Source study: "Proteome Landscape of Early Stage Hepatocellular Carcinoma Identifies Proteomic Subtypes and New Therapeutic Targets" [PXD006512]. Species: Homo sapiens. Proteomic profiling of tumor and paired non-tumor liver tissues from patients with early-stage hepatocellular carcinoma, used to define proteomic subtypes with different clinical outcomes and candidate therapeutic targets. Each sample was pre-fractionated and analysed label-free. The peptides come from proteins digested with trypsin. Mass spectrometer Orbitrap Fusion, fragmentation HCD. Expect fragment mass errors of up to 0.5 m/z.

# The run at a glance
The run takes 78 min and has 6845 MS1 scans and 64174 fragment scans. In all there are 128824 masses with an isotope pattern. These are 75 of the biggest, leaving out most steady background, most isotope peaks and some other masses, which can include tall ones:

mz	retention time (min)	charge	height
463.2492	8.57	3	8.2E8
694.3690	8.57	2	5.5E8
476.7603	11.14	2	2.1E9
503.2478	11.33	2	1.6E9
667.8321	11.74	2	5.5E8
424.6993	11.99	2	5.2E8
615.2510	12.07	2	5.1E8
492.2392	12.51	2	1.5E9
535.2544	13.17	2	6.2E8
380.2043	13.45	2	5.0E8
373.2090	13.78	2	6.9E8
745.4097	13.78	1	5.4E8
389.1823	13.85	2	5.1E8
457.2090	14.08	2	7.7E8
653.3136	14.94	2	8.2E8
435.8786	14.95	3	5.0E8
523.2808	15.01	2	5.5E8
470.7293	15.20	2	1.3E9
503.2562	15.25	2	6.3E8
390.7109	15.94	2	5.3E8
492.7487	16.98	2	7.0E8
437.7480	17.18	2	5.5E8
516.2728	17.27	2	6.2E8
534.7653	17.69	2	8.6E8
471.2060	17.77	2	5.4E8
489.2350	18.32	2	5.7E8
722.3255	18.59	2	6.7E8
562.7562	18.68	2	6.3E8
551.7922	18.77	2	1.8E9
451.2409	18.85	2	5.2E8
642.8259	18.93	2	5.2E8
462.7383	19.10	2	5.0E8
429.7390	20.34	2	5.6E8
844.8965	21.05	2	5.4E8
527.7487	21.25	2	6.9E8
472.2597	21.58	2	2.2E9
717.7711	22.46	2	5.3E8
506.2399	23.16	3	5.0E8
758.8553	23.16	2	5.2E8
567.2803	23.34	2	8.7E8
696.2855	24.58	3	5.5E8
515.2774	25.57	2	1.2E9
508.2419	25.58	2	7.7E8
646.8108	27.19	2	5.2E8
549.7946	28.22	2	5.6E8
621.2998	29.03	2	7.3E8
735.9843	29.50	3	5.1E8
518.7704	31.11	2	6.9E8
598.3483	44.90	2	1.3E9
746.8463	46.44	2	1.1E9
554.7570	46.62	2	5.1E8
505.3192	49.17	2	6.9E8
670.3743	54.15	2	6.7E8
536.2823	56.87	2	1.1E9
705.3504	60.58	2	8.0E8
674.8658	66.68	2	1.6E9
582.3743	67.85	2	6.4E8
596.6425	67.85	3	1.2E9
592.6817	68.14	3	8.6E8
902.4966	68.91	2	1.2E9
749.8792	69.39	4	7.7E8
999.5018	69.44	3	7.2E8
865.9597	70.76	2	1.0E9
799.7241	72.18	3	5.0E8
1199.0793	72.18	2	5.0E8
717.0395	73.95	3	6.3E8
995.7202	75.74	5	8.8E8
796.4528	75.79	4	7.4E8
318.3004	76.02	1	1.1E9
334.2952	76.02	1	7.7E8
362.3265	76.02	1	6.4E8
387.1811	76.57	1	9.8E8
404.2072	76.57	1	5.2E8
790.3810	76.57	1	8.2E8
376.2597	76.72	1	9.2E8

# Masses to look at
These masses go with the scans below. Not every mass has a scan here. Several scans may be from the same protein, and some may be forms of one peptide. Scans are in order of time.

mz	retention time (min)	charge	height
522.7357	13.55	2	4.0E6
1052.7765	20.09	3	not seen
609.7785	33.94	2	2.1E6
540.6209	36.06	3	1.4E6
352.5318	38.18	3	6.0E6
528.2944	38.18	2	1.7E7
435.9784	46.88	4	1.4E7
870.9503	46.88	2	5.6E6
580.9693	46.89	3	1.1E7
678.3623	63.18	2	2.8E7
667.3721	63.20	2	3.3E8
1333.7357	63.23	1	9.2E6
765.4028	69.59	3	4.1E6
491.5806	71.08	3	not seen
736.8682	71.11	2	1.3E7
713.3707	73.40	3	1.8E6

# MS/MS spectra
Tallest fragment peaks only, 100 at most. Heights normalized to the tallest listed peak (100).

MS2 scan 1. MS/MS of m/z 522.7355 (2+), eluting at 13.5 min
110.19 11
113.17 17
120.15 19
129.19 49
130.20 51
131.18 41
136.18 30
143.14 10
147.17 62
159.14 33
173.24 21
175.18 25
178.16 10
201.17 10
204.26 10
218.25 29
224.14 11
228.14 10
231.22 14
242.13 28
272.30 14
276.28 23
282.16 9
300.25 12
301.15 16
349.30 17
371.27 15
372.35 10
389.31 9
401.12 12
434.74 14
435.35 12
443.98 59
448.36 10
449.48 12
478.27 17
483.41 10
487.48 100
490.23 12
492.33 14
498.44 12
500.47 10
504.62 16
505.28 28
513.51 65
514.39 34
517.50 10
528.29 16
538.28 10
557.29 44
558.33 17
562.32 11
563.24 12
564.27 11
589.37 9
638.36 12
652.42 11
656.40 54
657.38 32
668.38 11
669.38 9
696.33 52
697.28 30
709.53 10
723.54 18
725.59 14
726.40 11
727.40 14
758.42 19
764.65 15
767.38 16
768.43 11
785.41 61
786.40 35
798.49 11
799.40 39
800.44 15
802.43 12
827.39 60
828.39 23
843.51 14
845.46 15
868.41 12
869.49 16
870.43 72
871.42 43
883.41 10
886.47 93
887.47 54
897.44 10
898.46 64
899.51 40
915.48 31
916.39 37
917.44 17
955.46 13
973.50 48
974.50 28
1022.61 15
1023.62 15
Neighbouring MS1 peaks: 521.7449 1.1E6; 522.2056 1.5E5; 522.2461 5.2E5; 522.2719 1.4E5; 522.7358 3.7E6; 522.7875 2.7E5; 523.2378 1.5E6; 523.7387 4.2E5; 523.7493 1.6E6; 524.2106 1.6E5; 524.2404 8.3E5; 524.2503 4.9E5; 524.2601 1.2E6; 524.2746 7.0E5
Explained peaks:
y9²⁺ 487.48
y8 886.47
precursor-H2O²⁺ 513.51
b9 898.46
y1 147.17
y7 785.41
b8 827.39
y8²⁺ 443.98
y6 656.40
y8 M+1 887.47
b7 696.33
y1-H2O 129.19
y9 973.50
y5 557.29
b9 M+1 899.51
y7 M+1 786.40
b2 159.14
b7 M+1 697.28
y2 218.25
y9 M+1 974.50
b3-H2O 242.13
b8 M+1 828.39
y5 M+1 558.33
y3 349.30
y7-H2O 767.38
b4-H2O 371.27
y9-H2O 955.46
y8-H2O 868.41
y6-H2O 638.36
y2-NH3 201.17
b4 389.31
Candidate peptides:
- ASTEVGEMAK with a sodium ion in place of a proton (+21.982 Da); the site is not settled	very likely, 90%

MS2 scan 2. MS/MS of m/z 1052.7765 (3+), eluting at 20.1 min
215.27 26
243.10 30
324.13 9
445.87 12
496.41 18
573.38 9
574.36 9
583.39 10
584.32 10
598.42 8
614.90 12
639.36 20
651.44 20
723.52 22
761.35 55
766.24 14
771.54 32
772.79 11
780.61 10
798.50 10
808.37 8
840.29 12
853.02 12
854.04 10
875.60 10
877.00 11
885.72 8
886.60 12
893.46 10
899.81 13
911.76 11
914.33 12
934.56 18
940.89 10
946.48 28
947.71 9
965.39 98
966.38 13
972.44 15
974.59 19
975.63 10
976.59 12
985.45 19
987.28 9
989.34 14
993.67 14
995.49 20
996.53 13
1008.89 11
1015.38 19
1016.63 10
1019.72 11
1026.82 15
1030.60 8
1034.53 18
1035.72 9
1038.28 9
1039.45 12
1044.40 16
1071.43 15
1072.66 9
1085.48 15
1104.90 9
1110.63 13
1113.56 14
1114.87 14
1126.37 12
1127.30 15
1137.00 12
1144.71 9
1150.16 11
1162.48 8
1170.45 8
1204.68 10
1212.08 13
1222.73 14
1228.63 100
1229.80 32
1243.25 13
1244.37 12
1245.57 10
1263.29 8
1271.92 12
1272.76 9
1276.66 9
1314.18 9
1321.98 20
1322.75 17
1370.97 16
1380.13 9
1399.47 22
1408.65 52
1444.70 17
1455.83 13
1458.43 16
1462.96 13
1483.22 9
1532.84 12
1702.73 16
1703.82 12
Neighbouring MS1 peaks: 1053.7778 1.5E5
Explained peaks:
y11-NH3 1228.63
y11-NH3 M+1 1229.80
y7 771.54
b2 243.10
y25²⁺ or b26-H2O²⁺ 1321.98
y9 1015.38
y4 496.41
y16 1702.73
b21²⁺ or y20²⁺ 1071.43
y23²⁺ 1243.25
y8 886.60
y16 M+1 1703.82
y24²⁺ 1271.92
y5 583.39
b10 1016.63
b3-H2O 324.13
b12-H2O 1170.45
Candidate peptides:
- ELVGDTGSQEGDHEPSGSETEEDTSSSPHR	very likely, 90%

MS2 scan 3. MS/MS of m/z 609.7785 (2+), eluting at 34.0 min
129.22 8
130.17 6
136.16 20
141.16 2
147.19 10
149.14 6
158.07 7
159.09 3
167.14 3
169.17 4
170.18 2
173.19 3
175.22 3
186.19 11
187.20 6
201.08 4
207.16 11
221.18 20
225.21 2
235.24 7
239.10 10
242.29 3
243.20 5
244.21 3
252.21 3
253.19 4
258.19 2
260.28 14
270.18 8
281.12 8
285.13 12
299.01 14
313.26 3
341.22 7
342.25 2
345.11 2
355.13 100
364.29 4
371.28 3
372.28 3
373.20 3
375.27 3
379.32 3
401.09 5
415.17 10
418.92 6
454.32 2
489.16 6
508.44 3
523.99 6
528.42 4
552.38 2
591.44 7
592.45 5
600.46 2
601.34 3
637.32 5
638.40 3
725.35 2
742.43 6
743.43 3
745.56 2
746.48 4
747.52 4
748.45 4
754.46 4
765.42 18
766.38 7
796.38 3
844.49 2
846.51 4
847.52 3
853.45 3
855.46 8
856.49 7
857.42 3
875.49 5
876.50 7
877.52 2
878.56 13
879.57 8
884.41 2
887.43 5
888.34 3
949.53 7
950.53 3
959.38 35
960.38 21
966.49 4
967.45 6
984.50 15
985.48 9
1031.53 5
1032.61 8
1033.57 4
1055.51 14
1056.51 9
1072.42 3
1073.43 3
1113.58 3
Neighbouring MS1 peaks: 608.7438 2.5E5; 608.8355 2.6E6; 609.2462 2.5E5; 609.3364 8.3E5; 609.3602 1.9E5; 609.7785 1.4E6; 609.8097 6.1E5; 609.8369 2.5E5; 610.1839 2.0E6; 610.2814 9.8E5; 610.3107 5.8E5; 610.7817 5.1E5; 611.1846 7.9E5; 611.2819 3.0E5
Explained peaks:
b8 959.38
b8 M+1 960.38
y8 984.50
y9 1055.51
y2 260.28
a2 207.16
y1 147.19
y9 M+1 1056.51
y8 M+1 985.48
y1-H2O 129.22
y7 855.46
b2 235.24
y8-NH3 967.45
y6 742.43
y2-NH3 243.20
y5-H2O 637.32
y8-H2O 966.49
b3 364.29
y3 375.27
b9 1072.42
y6 M+1 743.43
b7 844.49
y6-NH3 725.35
Candidate peptides:
- YAELSEEDLK plus a sodium ion in place of a proton (+21.982 Da), site not determined	very likely, 90%

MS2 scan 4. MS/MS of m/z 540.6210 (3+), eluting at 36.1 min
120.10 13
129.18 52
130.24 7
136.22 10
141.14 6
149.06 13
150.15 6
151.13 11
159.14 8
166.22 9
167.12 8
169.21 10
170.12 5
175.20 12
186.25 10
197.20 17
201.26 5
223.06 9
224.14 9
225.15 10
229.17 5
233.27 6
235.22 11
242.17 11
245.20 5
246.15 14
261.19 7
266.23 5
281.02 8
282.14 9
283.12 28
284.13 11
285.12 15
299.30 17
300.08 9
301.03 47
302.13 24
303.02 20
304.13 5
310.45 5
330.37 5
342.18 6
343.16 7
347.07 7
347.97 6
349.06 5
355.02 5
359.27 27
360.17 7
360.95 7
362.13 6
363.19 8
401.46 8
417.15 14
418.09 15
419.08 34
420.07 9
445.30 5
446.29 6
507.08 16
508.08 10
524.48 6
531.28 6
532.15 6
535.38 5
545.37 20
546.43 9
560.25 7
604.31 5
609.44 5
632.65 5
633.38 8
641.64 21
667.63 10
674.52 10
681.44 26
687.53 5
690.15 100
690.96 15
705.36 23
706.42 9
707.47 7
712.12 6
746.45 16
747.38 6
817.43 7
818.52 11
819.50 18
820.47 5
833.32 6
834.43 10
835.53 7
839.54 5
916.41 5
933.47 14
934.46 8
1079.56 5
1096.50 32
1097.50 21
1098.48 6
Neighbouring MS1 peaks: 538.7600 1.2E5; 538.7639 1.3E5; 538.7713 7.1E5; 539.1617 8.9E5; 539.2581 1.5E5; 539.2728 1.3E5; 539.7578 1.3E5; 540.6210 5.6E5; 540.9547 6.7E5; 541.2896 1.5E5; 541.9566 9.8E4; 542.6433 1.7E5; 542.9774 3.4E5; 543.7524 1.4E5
Explained peaks:
y10²⁺ 690.15
y8 1096.50
y3 359.27
y5 705.36
y9²⁺ 641.64
y8 M+1 1097.50
y4 545.37
y6 819.50
y11²⁺ 746.45
y7 933.47
y2 246.15
y1 175.20
b2 242.17
b2-NH3 225.15
imm Y 136.22
b2-H2O 224.14
y5 M+1 706.42
y4 M+1 546.43
y7 M+1 934.46
imm W 159.14
y3 M+1 360.17
b4 524.48
y7-NH3 916.41
b5 687.53
y6 M+1 820.47
y2-NH3 229.17
Candidate peptides:
- KLPK[Carbamidomethyl]YNNC[Carbamidomethyl]WLAR	very likely, 90%

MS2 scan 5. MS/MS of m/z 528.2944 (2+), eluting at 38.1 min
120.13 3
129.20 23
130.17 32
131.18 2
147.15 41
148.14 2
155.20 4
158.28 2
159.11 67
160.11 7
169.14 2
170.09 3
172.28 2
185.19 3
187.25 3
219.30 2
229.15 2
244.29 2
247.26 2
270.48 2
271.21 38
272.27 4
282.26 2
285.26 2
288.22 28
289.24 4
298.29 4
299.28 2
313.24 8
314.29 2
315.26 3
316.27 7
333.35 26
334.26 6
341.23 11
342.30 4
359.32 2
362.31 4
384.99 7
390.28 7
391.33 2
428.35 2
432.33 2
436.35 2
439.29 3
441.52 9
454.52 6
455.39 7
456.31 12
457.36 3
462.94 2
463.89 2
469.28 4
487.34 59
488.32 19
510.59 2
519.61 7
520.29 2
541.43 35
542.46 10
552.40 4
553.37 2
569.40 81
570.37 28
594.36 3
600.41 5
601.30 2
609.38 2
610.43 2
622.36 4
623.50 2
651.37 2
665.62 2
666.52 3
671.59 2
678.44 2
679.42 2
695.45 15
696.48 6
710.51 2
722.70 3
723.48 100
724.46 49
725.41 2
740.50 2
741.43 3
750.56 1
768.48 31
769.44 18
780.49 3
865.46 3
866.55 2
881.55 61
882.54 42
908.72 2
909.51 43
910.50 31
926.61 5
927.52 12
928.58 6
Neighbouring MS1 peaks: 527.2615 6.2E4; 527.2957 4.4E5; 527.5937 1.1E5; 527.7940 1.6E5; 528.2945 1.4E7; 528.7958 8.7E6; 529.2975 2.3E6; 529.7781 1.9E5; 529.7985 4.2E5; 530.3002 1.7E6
Explained peaks:
b7 723.48
b5 569.40
imm W 159.11
y4 487.34
b7 M+1 724.46
b8 909.51
y1 147.15
b2-NH3 271.21
y1-NH3 130.17
y7 768.48
b8 M+1 910.50
b5 M+1 570.37
b2 288.22
y2 333.35
y1-H2O 129.20
y4 M+1 488.32
y7 M+1 769.44
a7 695.45
b4 456.31
y2-NH3 316.27
y3 390.28
y5 600.41
y4-H2O 469.28
b5-NH3 552.40
b6 666.52
b4 M+1 457.36
b4-NH3 439.29
y2-H2O 315.26
y3 M+1 391.33
y5 M+1 601.30
Candidate peptides:
- MRPALPGWK	near certain, 99%

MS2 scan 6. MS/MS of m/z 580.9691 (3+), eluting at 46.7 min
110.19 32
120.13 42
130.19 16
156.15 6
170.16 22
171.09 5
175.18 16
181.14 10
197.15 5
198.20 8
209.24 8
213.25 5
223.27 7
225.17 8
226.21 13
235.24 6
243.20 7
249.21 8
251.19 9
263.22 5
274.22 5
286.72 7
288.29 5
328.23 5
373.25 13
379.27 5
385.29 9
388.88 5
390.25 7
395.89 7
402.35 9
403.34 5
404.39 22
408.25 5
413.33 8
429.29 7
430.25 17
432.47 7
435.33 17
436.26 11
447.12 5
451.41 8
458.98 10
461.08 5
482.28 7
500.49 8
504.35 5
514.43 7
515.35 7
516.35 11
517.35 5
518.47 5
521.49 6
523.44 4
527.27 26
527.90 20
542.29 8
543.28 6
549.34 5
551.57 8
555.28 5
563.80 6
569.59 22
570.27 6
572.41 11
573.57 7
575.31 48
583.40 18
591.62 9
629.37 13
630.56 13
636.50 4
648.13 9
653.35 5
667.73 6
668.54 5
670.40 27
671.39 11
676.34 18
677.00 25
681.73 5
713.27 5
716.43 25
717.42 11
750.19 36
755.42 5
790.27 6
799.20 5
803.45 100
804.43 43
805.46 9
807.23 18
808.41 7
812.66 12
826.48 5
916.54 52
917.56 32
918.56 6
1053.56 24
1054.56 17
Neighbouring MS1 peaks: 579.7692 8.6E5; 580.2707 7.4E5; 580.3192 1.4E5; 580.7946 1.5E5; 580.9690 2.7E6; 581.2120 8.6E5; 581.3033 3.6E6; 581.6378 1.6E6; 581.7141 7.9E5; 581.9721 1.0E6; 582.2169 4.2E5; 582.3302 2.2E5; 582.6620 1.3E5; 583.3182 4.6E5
Explained peaks:
y7 803.45
y8 916.54
precursor-H2O³⁺ 575.31
y7 M+1 804.43
imm F 120.13
y13²⁺ 750.19
imm H 110.19
y8 M+1 917.56
b6-H2O 670.40
y9²⁺ 527.27
y6 716.43
y9 1053.56
b7-H2O²⁺ 404.39
y14²⁺ 807.23
y12²⁺ 676.34
y3 435.33
b4-NH3 430.25
y9 M+1 1054.56
y1 175.18
y5 629.37
b3-NH3 373.25
b2-NH3 226.21
y6 M+1 717.42
y4 572.41
y8²⁺ 458.98
y11²⁺ 648.13
y7²⁺ 402.35
y10²⁺ 591.62
b5-H2O 542.29
y12³⁺ 451.41
y13³⁺ 500.49
b2-H2O 225.17
b7²⁺ 413.33
y4²⁺ 286.72
b4-H2O 429.29
b3 390.25
b2 243.20
y2 288.29
Candidate peptides:
- QNFGLQHLSSGHFLR	near certain, 99%

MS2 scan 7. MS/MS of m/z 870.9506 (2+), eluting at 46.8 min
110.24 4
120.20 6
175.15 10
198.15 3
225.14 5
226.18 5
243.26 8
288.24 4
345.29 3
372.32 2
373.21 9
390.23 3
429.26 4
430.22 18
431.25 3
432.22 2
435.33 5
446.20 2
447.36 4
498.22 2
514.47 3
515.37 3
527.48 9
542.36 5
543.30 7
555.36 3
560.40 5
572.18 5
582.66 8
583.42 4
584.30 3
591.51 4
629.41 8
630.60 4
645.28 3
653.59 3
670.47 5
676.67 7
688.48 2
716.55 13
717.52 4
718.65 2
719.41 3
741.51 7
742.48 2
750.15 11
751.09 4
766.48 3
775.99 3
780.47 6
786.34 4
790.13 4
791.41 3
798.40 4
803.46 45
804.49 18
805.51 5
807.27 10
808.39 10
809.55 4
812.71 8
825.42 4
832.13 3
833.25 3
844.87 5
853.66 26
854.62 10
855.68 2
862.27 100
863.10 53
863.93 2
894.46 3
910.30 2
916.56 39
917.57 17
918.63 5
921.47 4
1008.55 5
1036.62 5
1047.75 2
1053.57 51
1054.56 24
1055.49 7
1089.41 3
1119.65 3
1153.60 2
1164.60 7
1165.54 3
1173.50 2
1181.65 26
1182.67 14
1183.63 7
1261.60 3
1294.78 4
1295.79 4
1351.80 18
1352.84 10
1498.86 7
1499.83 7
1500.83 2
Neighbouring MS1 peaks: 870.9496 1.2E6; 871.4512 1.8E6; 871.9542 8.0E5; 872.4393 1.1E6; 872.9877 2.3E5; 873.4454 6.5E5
The same neutral mass as scan 6, in a different charge state and at about the same time. Shared peaks include that scan's y5, y6, y7, y8, y9, y9²⁺, y13²⁺ and y14²⁺.
Explained peaks:
precursor-H2O²⁺ 862.27
y9 1053.57
y7 803.46
y8 916.56
y10 1181.65
y9 M+1 1054.56
y12 1351.80
y7 M+1 804.49
b4-NH3 430.22
y8 M+1 917.57
y10 M+1 1182.67
y6 716.55
y13²⁺ 750.15
y1 175.15
y14²⁺ 807.27
y12 M+1 1352.84
y9²⁺ 527.48
b3-NH3 373.21
b2 243.26
y5 629.41
y10-NH3 1164.60
b5-NH3 543.30
y13 M+1 1499.83
y13 1498.86
imm F 120.20
y9-NH3 1036.62
y3 435.33
b2-H2O 225.14
b5 560.40
b9-NH3 1008.55
b5-H2O 542.36
b6-H2O 670.47
y11 M+1 1295.79
y11 1294.78
y6 M+1 717.52
y2 288.24
b8-NH3 921.47
b4-H2O 429.26
b7 825.42
b4 447.36
imm H 110.24
b3 390.23
b4-NH3 M+1 431.25
y4-NH3 555.36
y10-NH3 M+1 1165.54
b6 688.48
b3-H2O 372.32
Candidate peptides:
- QNFGLQHLSSGHFLR	near certain, 99%

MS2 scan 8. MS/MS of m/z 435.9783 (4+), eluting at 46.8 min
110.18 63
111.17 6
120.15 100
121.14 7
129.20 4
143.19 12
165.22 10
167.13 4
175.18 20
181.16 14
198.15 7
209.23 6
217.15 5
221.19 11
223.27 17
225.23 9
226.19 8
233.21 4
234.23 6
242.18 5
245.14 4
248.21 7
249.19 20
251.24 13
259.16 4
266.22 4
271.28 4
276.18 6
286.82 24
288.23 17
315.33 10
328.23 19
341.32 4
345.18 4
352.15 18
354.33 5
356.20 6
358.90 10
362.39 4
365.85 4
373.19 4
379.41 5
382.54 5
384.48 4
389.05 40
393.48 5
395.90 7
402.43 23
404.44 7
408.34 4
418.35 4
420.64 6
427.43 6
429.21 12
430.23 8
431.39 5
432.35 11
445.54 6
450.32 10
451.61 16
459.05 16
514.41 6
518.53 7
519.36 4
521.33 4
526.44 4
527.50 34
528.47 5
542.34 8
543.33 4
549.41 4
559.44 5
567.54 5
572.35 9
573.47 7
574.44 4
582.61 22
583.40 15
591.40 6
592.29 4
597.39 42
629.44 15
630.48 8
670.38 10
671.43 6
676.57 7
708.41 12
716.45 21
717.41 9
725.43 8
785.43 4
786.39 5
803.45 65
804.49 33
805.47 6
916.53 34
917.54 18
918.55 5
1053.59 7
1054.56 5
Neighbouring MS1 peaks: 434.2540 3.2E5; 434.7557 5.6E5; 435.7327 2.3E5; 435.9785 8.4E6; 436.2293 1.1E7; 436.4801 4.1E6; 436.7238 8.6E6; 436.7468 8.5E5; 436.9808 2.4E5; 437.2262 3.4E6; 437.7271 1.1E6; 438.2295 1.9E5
The same neutral mass as scan 6, at another charge and at about the same time. Shared peaks include scan 6's y7²⁺, y8, y8²⁺, y9, y9²⁺, y10²⁺, y12²⁺ and y12³⁺.
Explained peaks:
imm F 120.15
y7 803.45
imm H 110.18
y8 916.53
y9²⁺ 527.50
y7 M+1 804.49
y4²⁺ 286.82
y7²⁺ 402.43
y6 716.45
y1 175.18
y8 M+1 917.54
y9³⁺ 352.15
y2 288.23
y12³⁺ 451.61
y8²⁺ 459.05
y5 629.44
b4-H2O 429.21
y11³⁺ 432.35
y6²⁺ 358.90
b6-H2O 670.38
y5²⁺ 315.33
b2-H2O 225.23
y4 572.35
y6 M+1 717.41
y5 M+1 630.48
b5-H2O 542.34
y9 1053.59
y12²⁺ 676.57
y10²⁺ 591.40
y9 M+1 1054.56
b3-NH3 373.19
Candidate peptides:
- QNFGLQHLSSGHFLR	near certain, 99%

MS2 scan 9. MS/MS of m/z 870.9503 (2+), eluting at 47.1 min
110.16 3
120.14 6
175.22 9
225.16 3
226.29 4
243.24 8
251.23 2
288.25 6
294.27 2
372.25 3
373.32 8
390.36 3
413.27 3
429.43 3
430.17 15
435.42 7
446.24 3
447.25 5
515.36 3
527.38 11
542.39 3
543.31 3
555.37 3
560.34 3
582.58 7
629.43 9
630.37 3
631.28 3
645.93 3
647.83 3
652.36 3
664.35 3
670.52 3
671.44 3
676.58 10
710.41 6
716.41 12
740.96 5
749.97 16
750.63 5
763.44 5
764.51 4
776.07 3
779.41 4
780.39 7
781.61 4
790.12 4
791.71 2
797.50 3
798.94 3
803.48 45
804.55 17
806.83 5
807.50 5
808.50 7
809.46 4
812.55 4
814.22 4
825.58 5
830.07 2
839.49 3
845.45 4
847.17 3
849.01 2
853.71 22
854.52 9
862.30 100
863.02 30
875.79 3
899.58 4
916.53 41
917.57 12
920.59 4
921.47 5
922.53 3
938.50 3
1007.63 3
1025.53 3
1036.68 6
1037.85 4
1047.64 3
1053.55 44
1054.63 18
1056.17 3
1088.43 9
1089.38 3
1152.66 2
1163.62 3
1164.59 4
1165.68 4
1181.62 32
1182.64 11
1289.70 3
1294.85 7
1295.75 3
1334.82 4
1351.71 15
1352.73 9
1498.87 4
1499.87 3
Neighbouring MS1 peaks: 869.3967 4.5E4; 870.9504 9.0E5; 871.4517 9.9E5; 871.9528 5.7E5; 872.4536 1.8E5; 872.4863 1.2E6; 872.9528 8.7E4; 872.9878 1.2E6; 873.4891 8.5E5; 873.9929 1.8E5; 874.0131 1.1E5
The same neutral mass as scan 6, at another charge and at about the same time. Shared peaks include scan 6's y5, y6, y7, y8, y9, y9²⁺, y12²⁺ and y13²⁺.
Explained peaks:
precursor-H2O²⁺ 862.30
y7 803.48
y9 1053.55
y8 916.53
y10 1181.62
y9 M+1 1054.63
y7 M+1 804.55
y13²⁺ 749.97
y12 1351.71
b4-NH3 430.17
y6 716.41
y8 M+1 917.57
y10 M+1 1182.64
y9²⁺ 527.38
y12²⁺ 676.58
y5 629.43
y12 M+1 1352.73
y1 175.22
b3-NH3 373.32
b2 243.24
y3 435.42
y11 1294.85
b7-NH3 808.50
y2 288.25
imm F 120.14
b7-H2O 807.50
b4 447.25
b7 825.58
b8-NH3 921.47
b8-H2O 920.59
y13 1498.87
y10-NH3 1164.59
b7-NH3 M+1 809.46
y8-NH3 899.58
y12-NH3 1334.82
y10-NH3 M+1 1165.68
b5 560.34
b6-NH3 671.44
b5-H2O 542.39
b8-NH3 M+1 922.53
b2-H2O 225.16
b12-NH3 1289.70
y11 M+1 1295.75
y5 M+1 630.37
b8 938.50
b3 390.36
b3-H2O 372.25
y4-NH3 555.37
y13 M+1 1499.87
y10-H2O 1163.62
b9-H2O 1007.63
b9 1025.53
b6-H2O 670.52
imm H 110.16
b11-NH3 1152.66
Candidate peptides:
- QNFGLQHLSSGHFLR	near certain, 99%

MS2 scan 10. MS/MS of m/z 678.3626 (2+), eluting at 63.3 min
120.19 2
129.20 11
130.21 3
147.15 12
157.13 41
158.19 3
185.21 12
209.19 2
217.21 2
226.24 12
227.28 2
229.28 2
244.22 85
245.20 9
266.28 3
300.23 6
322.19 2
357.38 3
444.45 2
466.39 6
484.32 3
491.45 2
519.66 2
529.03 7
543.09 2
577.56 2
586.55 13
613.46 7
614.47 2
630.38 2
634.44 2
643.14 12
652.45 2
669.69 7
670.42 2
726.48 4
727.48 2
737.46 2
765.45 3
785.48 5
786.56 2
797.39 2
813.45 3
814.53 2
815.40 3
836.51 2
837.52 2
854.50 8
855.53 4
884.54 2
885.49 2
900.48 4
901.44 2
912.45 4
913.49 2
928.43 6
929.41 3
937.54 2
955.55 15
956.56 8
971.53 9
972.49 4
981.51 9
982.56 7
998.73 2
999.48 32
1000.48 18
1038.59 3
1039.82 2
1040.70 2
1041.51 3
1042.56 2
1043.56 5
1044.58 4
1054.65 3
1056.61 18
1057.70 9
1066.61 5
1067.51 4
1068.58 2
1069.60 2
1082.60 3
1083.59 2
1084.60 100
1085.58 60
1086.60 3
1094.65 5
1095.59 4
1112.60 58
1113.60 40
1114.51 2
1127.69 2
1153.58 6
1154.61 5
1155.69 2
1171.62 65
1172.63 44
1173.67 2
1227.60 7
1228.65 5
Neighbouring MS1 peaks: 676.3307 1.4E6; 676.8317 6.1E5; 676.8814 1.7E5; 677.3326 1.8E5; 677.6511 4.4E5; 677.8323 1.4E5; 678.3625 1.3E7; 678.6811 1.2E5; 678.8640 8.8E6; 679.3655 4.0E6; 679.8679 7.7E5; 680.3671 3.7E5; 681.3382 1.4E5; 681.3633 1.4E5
Explained peaks: nothing assigned
Candidate peptides: no reliable match

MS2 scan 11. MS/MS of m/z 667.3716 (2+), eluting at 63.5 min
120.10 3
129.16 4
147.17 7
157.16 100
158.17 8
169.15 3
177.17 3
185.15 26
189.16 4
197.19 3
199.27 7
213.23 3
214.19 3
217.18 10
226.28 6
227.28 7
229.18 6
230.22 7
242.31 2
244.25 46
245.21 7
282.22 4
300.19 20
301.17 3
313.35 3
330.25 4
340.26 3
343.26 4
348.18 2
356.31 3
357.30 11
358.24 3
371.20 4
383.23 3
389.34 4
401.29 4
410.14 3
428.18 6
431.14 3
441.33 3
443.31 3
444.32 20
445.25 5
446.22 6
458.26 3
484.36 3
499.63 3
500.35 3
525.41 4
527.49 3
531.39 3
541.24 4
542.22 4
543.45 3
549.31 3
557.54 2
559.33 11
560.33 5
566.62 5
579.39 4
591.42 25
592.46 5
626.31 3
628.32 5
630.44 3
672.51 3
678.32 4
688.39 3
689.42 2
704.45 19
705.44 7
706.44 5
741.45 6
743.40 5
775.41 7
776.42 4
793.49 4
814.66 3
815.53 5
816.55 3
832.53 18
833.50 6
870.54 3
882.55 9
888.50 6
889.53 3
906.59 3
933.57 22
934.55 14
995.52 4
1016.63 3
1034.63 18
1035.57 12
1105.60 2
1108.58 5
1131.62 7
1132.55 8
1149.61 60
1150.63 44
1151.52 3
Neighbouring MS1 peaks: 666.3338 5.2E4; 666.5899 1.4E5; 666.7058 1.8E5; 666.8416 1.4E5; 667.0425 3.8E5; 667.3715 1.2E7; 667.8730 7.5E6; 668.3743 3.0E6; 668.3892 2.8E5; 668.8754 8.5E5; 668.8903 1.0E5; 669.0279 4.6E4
Explained peaks:
a2 157.16
y10 1149.61
y2 244.25
y10 M+1 1150.63
b2 185.15
y5 591.42
y8 933.57
b3 300.19
y4 444.32
y6 704.45
y7 832.53
y9 1034.63
y8 M+1 934.55
y9 M+1 1035.57
y3 357.30
y10-NH3 1132.55
y10-H2O 1131.62
y6 M+1 705.44
y1 147.17
y7 M+1 833.50
y7-NH3 815.53
y4 M+1 445.25
y5 M+1 592.46
b7 743.40
b4 401.29
b3-H2O 282.22
y1-H2O 129.16
b5-H2O 484.36
imm F 120.10
y3-NH3 340.26
b6 630.44
b4-H2O 383.23
y7-NH3 M+1 816.55
y9-H2O 1016.63
y3 M+1 358.24
Candidate peptides:
- AIDTTQLFSLPK	near certain, 99%

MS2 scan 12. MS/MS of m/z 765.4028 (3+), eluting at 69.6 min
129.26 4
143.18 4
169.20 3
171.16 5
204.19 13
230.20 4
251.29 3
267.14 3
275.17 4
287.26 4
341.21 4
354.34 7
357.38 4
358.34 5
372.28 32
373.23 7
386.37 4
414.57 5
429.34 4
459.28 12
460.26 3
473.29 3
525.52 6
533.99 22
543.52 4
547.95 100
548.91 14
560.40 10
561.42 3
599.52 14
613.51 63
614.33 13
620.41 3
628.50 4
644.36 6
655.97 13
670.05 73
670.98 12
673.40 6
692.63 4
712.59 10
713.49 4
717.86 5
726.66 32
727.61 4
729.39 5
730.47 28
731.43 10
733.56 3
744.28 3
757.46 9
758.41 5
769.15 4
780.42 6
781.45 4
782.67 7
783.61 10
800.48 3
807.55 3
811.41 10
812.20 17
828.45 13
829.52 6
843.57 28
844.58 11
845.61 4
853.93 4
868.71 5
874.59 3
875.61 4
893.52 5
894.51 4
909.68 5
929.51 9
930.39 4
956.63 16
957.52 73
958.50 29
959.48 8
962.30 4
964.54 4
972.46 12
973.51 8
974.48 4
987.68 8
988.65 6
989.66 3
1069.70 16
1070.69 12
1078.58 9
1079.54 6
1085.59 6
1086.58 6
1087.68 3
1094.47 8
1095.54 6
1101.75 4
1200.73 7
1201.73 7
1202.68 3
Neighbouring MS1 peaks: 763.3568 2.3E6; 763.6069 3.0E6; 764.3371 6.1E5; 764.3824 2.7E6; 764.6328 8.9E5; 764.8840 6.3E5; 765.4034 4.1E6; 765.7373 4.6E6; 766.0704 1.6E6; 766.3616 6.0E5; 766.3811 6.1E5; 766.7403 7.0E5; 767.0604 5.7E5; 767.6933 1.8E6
Explained peaks:
b9²⁺ 547.95
b11²⁺ 670.05
b8 957.52
b10²⁺ 613.51
b12²⁺ 726.66
y4 372.28
b8 M+1 958.50
y9 843.57
y8 730.47
y10 956.63
y11 or y20²⁺ 1069.70
b7 828.45
y2 204.19
y5 459.28
y9 M+1 844.58
b14²⁺ or b7-NH3 811.41
y6 560.40
y8 M+1 731.43
a8 929.51
b6 757.46
b9 1094.47
y12 1200.73
b5 644.36
b7 M+1 829.52
y7 673.40
b9 M+1 1095.54
b6 M+1 758.41
y3 275.17
y6 M+1 561.42
y5 M+1 460.26
Candidate peptides:
- RDEGWLAEHMLILGITSPAGK	near certain, 99%

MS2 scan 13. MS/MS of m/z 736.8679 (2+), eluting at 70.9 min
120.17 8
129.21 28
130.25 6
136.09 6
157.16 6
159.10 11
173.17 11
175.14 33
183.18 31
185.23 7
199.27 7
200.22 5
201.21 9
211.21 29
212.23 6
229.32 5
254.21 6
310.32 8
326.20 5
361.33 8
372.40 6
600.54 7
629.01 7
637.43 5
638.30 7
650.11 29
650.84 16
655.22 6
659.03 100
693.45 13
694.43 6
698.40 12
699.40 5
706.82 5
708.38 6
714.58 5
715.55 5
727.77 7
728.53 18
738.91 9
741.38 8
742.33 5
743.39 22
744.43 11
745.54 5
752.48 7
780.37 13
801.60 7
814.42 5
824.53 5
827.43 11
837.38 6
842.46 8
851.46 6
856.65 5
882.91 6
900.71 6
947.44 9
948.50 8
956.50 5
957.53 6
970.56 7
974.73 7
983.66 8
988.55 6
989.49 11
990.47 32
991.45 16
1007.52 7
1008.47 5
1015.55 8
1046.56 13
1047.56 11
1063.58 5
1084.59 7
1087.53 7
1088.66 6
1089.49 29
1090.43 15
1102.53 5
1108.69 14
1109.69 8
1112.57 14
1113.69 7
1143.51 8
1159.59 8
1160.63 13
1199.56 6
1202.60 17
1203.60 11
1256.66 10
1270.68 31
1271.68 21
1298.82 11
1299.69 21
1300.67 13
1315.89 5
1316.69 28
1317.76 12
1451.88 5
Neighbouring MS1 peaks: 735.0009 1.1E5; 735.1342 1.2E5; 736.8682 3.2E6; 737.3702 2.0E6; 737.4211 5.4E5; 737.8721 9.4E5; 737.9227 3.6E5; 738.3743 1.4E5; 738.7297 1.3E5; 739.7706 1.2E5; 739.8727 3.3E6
Explained peaks:
y10²⁺ 659.03
y1 175.14
y7-NH3 990.47
a11 1270.68
y8-NH3 1089.49
y10 1316.69
a2 129.21
y10-NH3 1299.69
y9-NH3 1202.60
y7-NH3 M+1 991.45
y8-NH3 M+1 1090.43
b10 1112.57
b7 780.37
y10-NH3 M+1 1300.67
y5 693.45
y10 M+1 1317.76
imm W 159.10
y6-NH3 827.43
y9-NH3 M+1 1203.60
y7-H2O 989.49
imm F 120.17
y2 361.33
b10 M+1 1113.69
a10 1084.59
a7 752.48
a9 970.56
y7 1007.52
b3 254.21
y5 M+1 694.43
imm Y 136.09
b8 851.46
y11²⁺ 708.38
y7 M+1 1008.47
Candidate peptides:
- GVPLVYEAFNWR + a sodium ion in place of a proton (+21.982 Da) (site open)	very likely, 90%

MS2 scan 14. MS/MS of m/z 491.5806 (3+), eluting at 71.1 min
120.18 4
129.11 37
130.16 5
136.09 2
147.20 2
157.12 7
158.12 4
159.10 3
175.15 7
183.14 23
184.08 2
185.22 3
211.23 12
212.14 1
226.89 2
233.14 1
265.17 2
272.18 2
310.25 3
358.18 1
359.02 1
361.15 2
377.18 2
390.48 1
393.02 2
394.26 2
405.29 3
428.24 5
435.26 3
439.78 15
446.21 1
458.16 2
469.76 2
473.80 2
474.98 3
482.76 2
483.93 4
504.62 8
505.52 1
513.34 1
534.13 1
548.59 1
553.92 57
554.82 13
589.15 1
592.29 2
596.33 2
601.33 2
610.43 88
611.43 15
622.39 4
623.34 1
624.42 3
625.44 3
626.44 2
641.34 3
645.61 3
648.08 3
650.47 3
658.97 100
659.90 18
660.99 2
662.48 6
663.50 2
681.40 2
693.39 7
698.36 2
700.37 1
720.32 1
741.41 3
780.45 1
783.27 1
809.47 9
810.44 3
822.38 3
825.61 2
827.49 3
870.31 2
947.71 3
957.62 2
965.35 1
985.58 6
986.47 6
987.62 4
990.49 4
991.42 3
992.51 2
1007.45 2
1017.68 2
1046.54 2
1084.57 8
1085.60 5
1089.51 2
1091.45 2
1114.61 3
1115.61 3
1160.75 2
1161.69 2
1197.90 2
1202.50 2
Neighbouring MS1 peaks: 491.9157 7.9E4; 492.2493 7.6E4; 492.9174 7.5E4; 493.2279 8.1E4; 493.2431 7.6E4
The same neutral mass as scan 13, in a different charge state and at about the same time. The peaks in common include scan 13's y1, y2, y5, y7 and y10²⁺.
Explained peaks:
y10²⁺ 658.97
y9²⁺ 610.43
y8²⁺ 553.92
a2 129.11
a10 1084.57
y1 175.15
y5 693.39
imm F 120.18
y4 622.39
y7 1007.45
y2 361.15
y4 M+1 623.34
Candidate peptides:
- GVPLVYEAFNWR plus a sodium ion in place of a proton (+21.982 Da), site not determined	very likely, 90%

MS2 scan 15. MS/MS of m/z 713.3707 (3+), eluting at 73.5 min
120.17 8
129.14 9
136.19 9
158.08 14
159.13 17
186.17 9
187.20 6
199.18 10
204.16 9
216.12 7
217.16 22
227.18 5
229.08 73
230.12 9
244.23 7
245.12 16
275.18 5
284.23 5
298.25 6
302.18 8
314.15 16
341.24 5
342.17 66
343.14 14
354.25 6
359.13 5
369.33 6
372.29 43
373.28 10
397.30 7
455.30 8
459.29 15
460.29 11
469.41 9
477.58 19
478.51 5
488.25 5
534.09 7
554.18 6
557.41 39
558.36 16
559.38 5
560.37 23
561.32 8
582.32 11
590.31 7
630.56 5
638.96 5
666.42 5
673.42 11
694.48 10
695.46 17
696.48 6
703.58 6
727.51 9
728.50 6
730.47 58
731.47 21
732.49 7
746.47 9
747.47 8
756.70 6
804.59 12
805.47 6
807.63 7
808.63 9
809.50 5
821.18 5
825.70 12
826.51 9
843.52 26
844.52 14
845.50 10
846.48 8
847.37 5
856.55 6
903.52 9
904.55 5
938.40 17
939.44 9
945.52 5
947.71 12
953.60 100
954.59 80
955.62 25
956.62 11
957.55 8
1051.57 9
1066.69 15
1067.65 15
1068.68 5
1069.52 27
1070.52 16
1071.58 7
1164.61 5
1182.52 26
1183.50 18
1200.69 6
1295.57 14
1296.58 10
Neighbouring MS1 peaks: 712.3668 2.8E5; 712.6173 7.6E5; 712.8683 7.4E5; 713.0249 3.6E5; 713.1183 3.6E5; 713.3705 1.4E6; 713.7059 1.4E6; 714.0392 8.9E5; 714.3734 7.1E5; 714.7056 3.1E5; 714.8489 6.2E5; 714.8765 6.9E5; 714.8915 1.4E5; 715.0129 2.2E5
Relative to scan 12, the neutral mass is about 156.10 Da lighter. Recurring here: scan 12's y3, y4, y5, y6, y7, y8, y9 and y12. Shifted by that mass: that scan's b5 to 488.25 (b4 here), b9 to 938.40 (b8 here).
Explained peaks:
y8 730.47
y4 372.29
b9 1069.52
y9 843.52
b10 1182.52
y6 560.37
a2 217.16
y8 M+1 731.47
b10 M+1 1183.50
b8 938.40
imm W 159.13
b9 M+1 1070.52
b2 245.12
y5 459.29
y9 M+1 844.52
b11 1295.57
y18²⁺ 947.71
y7 673.42
b11 M+1 1296.58
y4 M+1 373.28
b8 M+1 939.44
y2 204.16
y2-H2O 186.17
y1-H2O 129.14
b3 302.18
y6 M+1 561.32
y4-H2O 354.25
y12 1200.69
y3 275.18
b4 488.25
b2-H2O 227.18
b10-H2O 1164.61
Candidate peptides:
- DEGWLAEHMLILGITSPAGK	near certain, 99%

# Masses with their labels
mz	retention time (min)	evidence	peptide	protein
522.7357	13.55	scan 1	ASTEVGEMAK with a sodium ion in place of a proton (+21.982 Da); the site is not settled	AK4
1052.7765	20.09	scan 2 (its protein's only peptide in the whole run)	ELVGDTGSQEGDHEPSGSETEEDTSSSPHR	SMIM13 (rests on one peptide)
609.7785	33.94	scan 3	YAELSEEDLK plus a sodium ion in place of a proton (+21.982 Da), site not determined	NADK2
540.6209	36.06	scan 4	KLPK[Carbamidomethyl]YNNC[Carbamidomethyl]WLAR	PCK2
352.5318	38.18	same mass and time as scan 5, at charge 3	MRPALPGWK	PCK2
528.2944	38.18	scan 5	MRPALPGWK	PCK2
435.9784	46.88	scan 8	QNFGLQHLSSGHFLR	AK4
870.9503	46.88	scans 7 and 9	QNFGLQHLSSGHFLR	AK4
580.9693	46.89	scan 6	QNFGLQHLSSGHFLR	AK4
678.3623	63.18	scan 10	no label	-
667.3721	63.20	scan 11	AIDTTQLFSLPK	PCK2
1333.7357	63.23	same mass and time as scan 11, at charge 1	AIDTTQLFSLPK	PCK2
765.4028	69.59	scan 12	RDEGWLAEHMLILGITSPAGK	PCK2
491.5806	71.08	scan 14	GVPLVYEAFNWR and a sodium ion in place of a proton (+21.982 Da), position not fixed by the fragments	PCK2
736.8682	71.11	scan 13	GVPLVYEAFNWR with a sodium ion in place of a proton (+21.982 Da); the site is not settled	PCK2
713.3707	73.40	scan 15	DEGWLAEHMLILGITSPAGK	PCK2

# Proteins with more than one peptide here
- Scans 1, 6, 7, 8 and 9: 2 peptides of Adenylate kinase 4, mitochondrial (AK4, P27144). These scans cover residues 27-41 and 46-55 of its 223 residues.
- Scans 4, 5, 11, 12, 13, 14 and 15: 6 peptides of Phosphoenolpyruvate carboxykinase [GTP], mitochondrial (PCK2, Q16822). These scans cover residues 85-96, 274-294, 314-322, 458-469 and 589-600 of its 640 residues.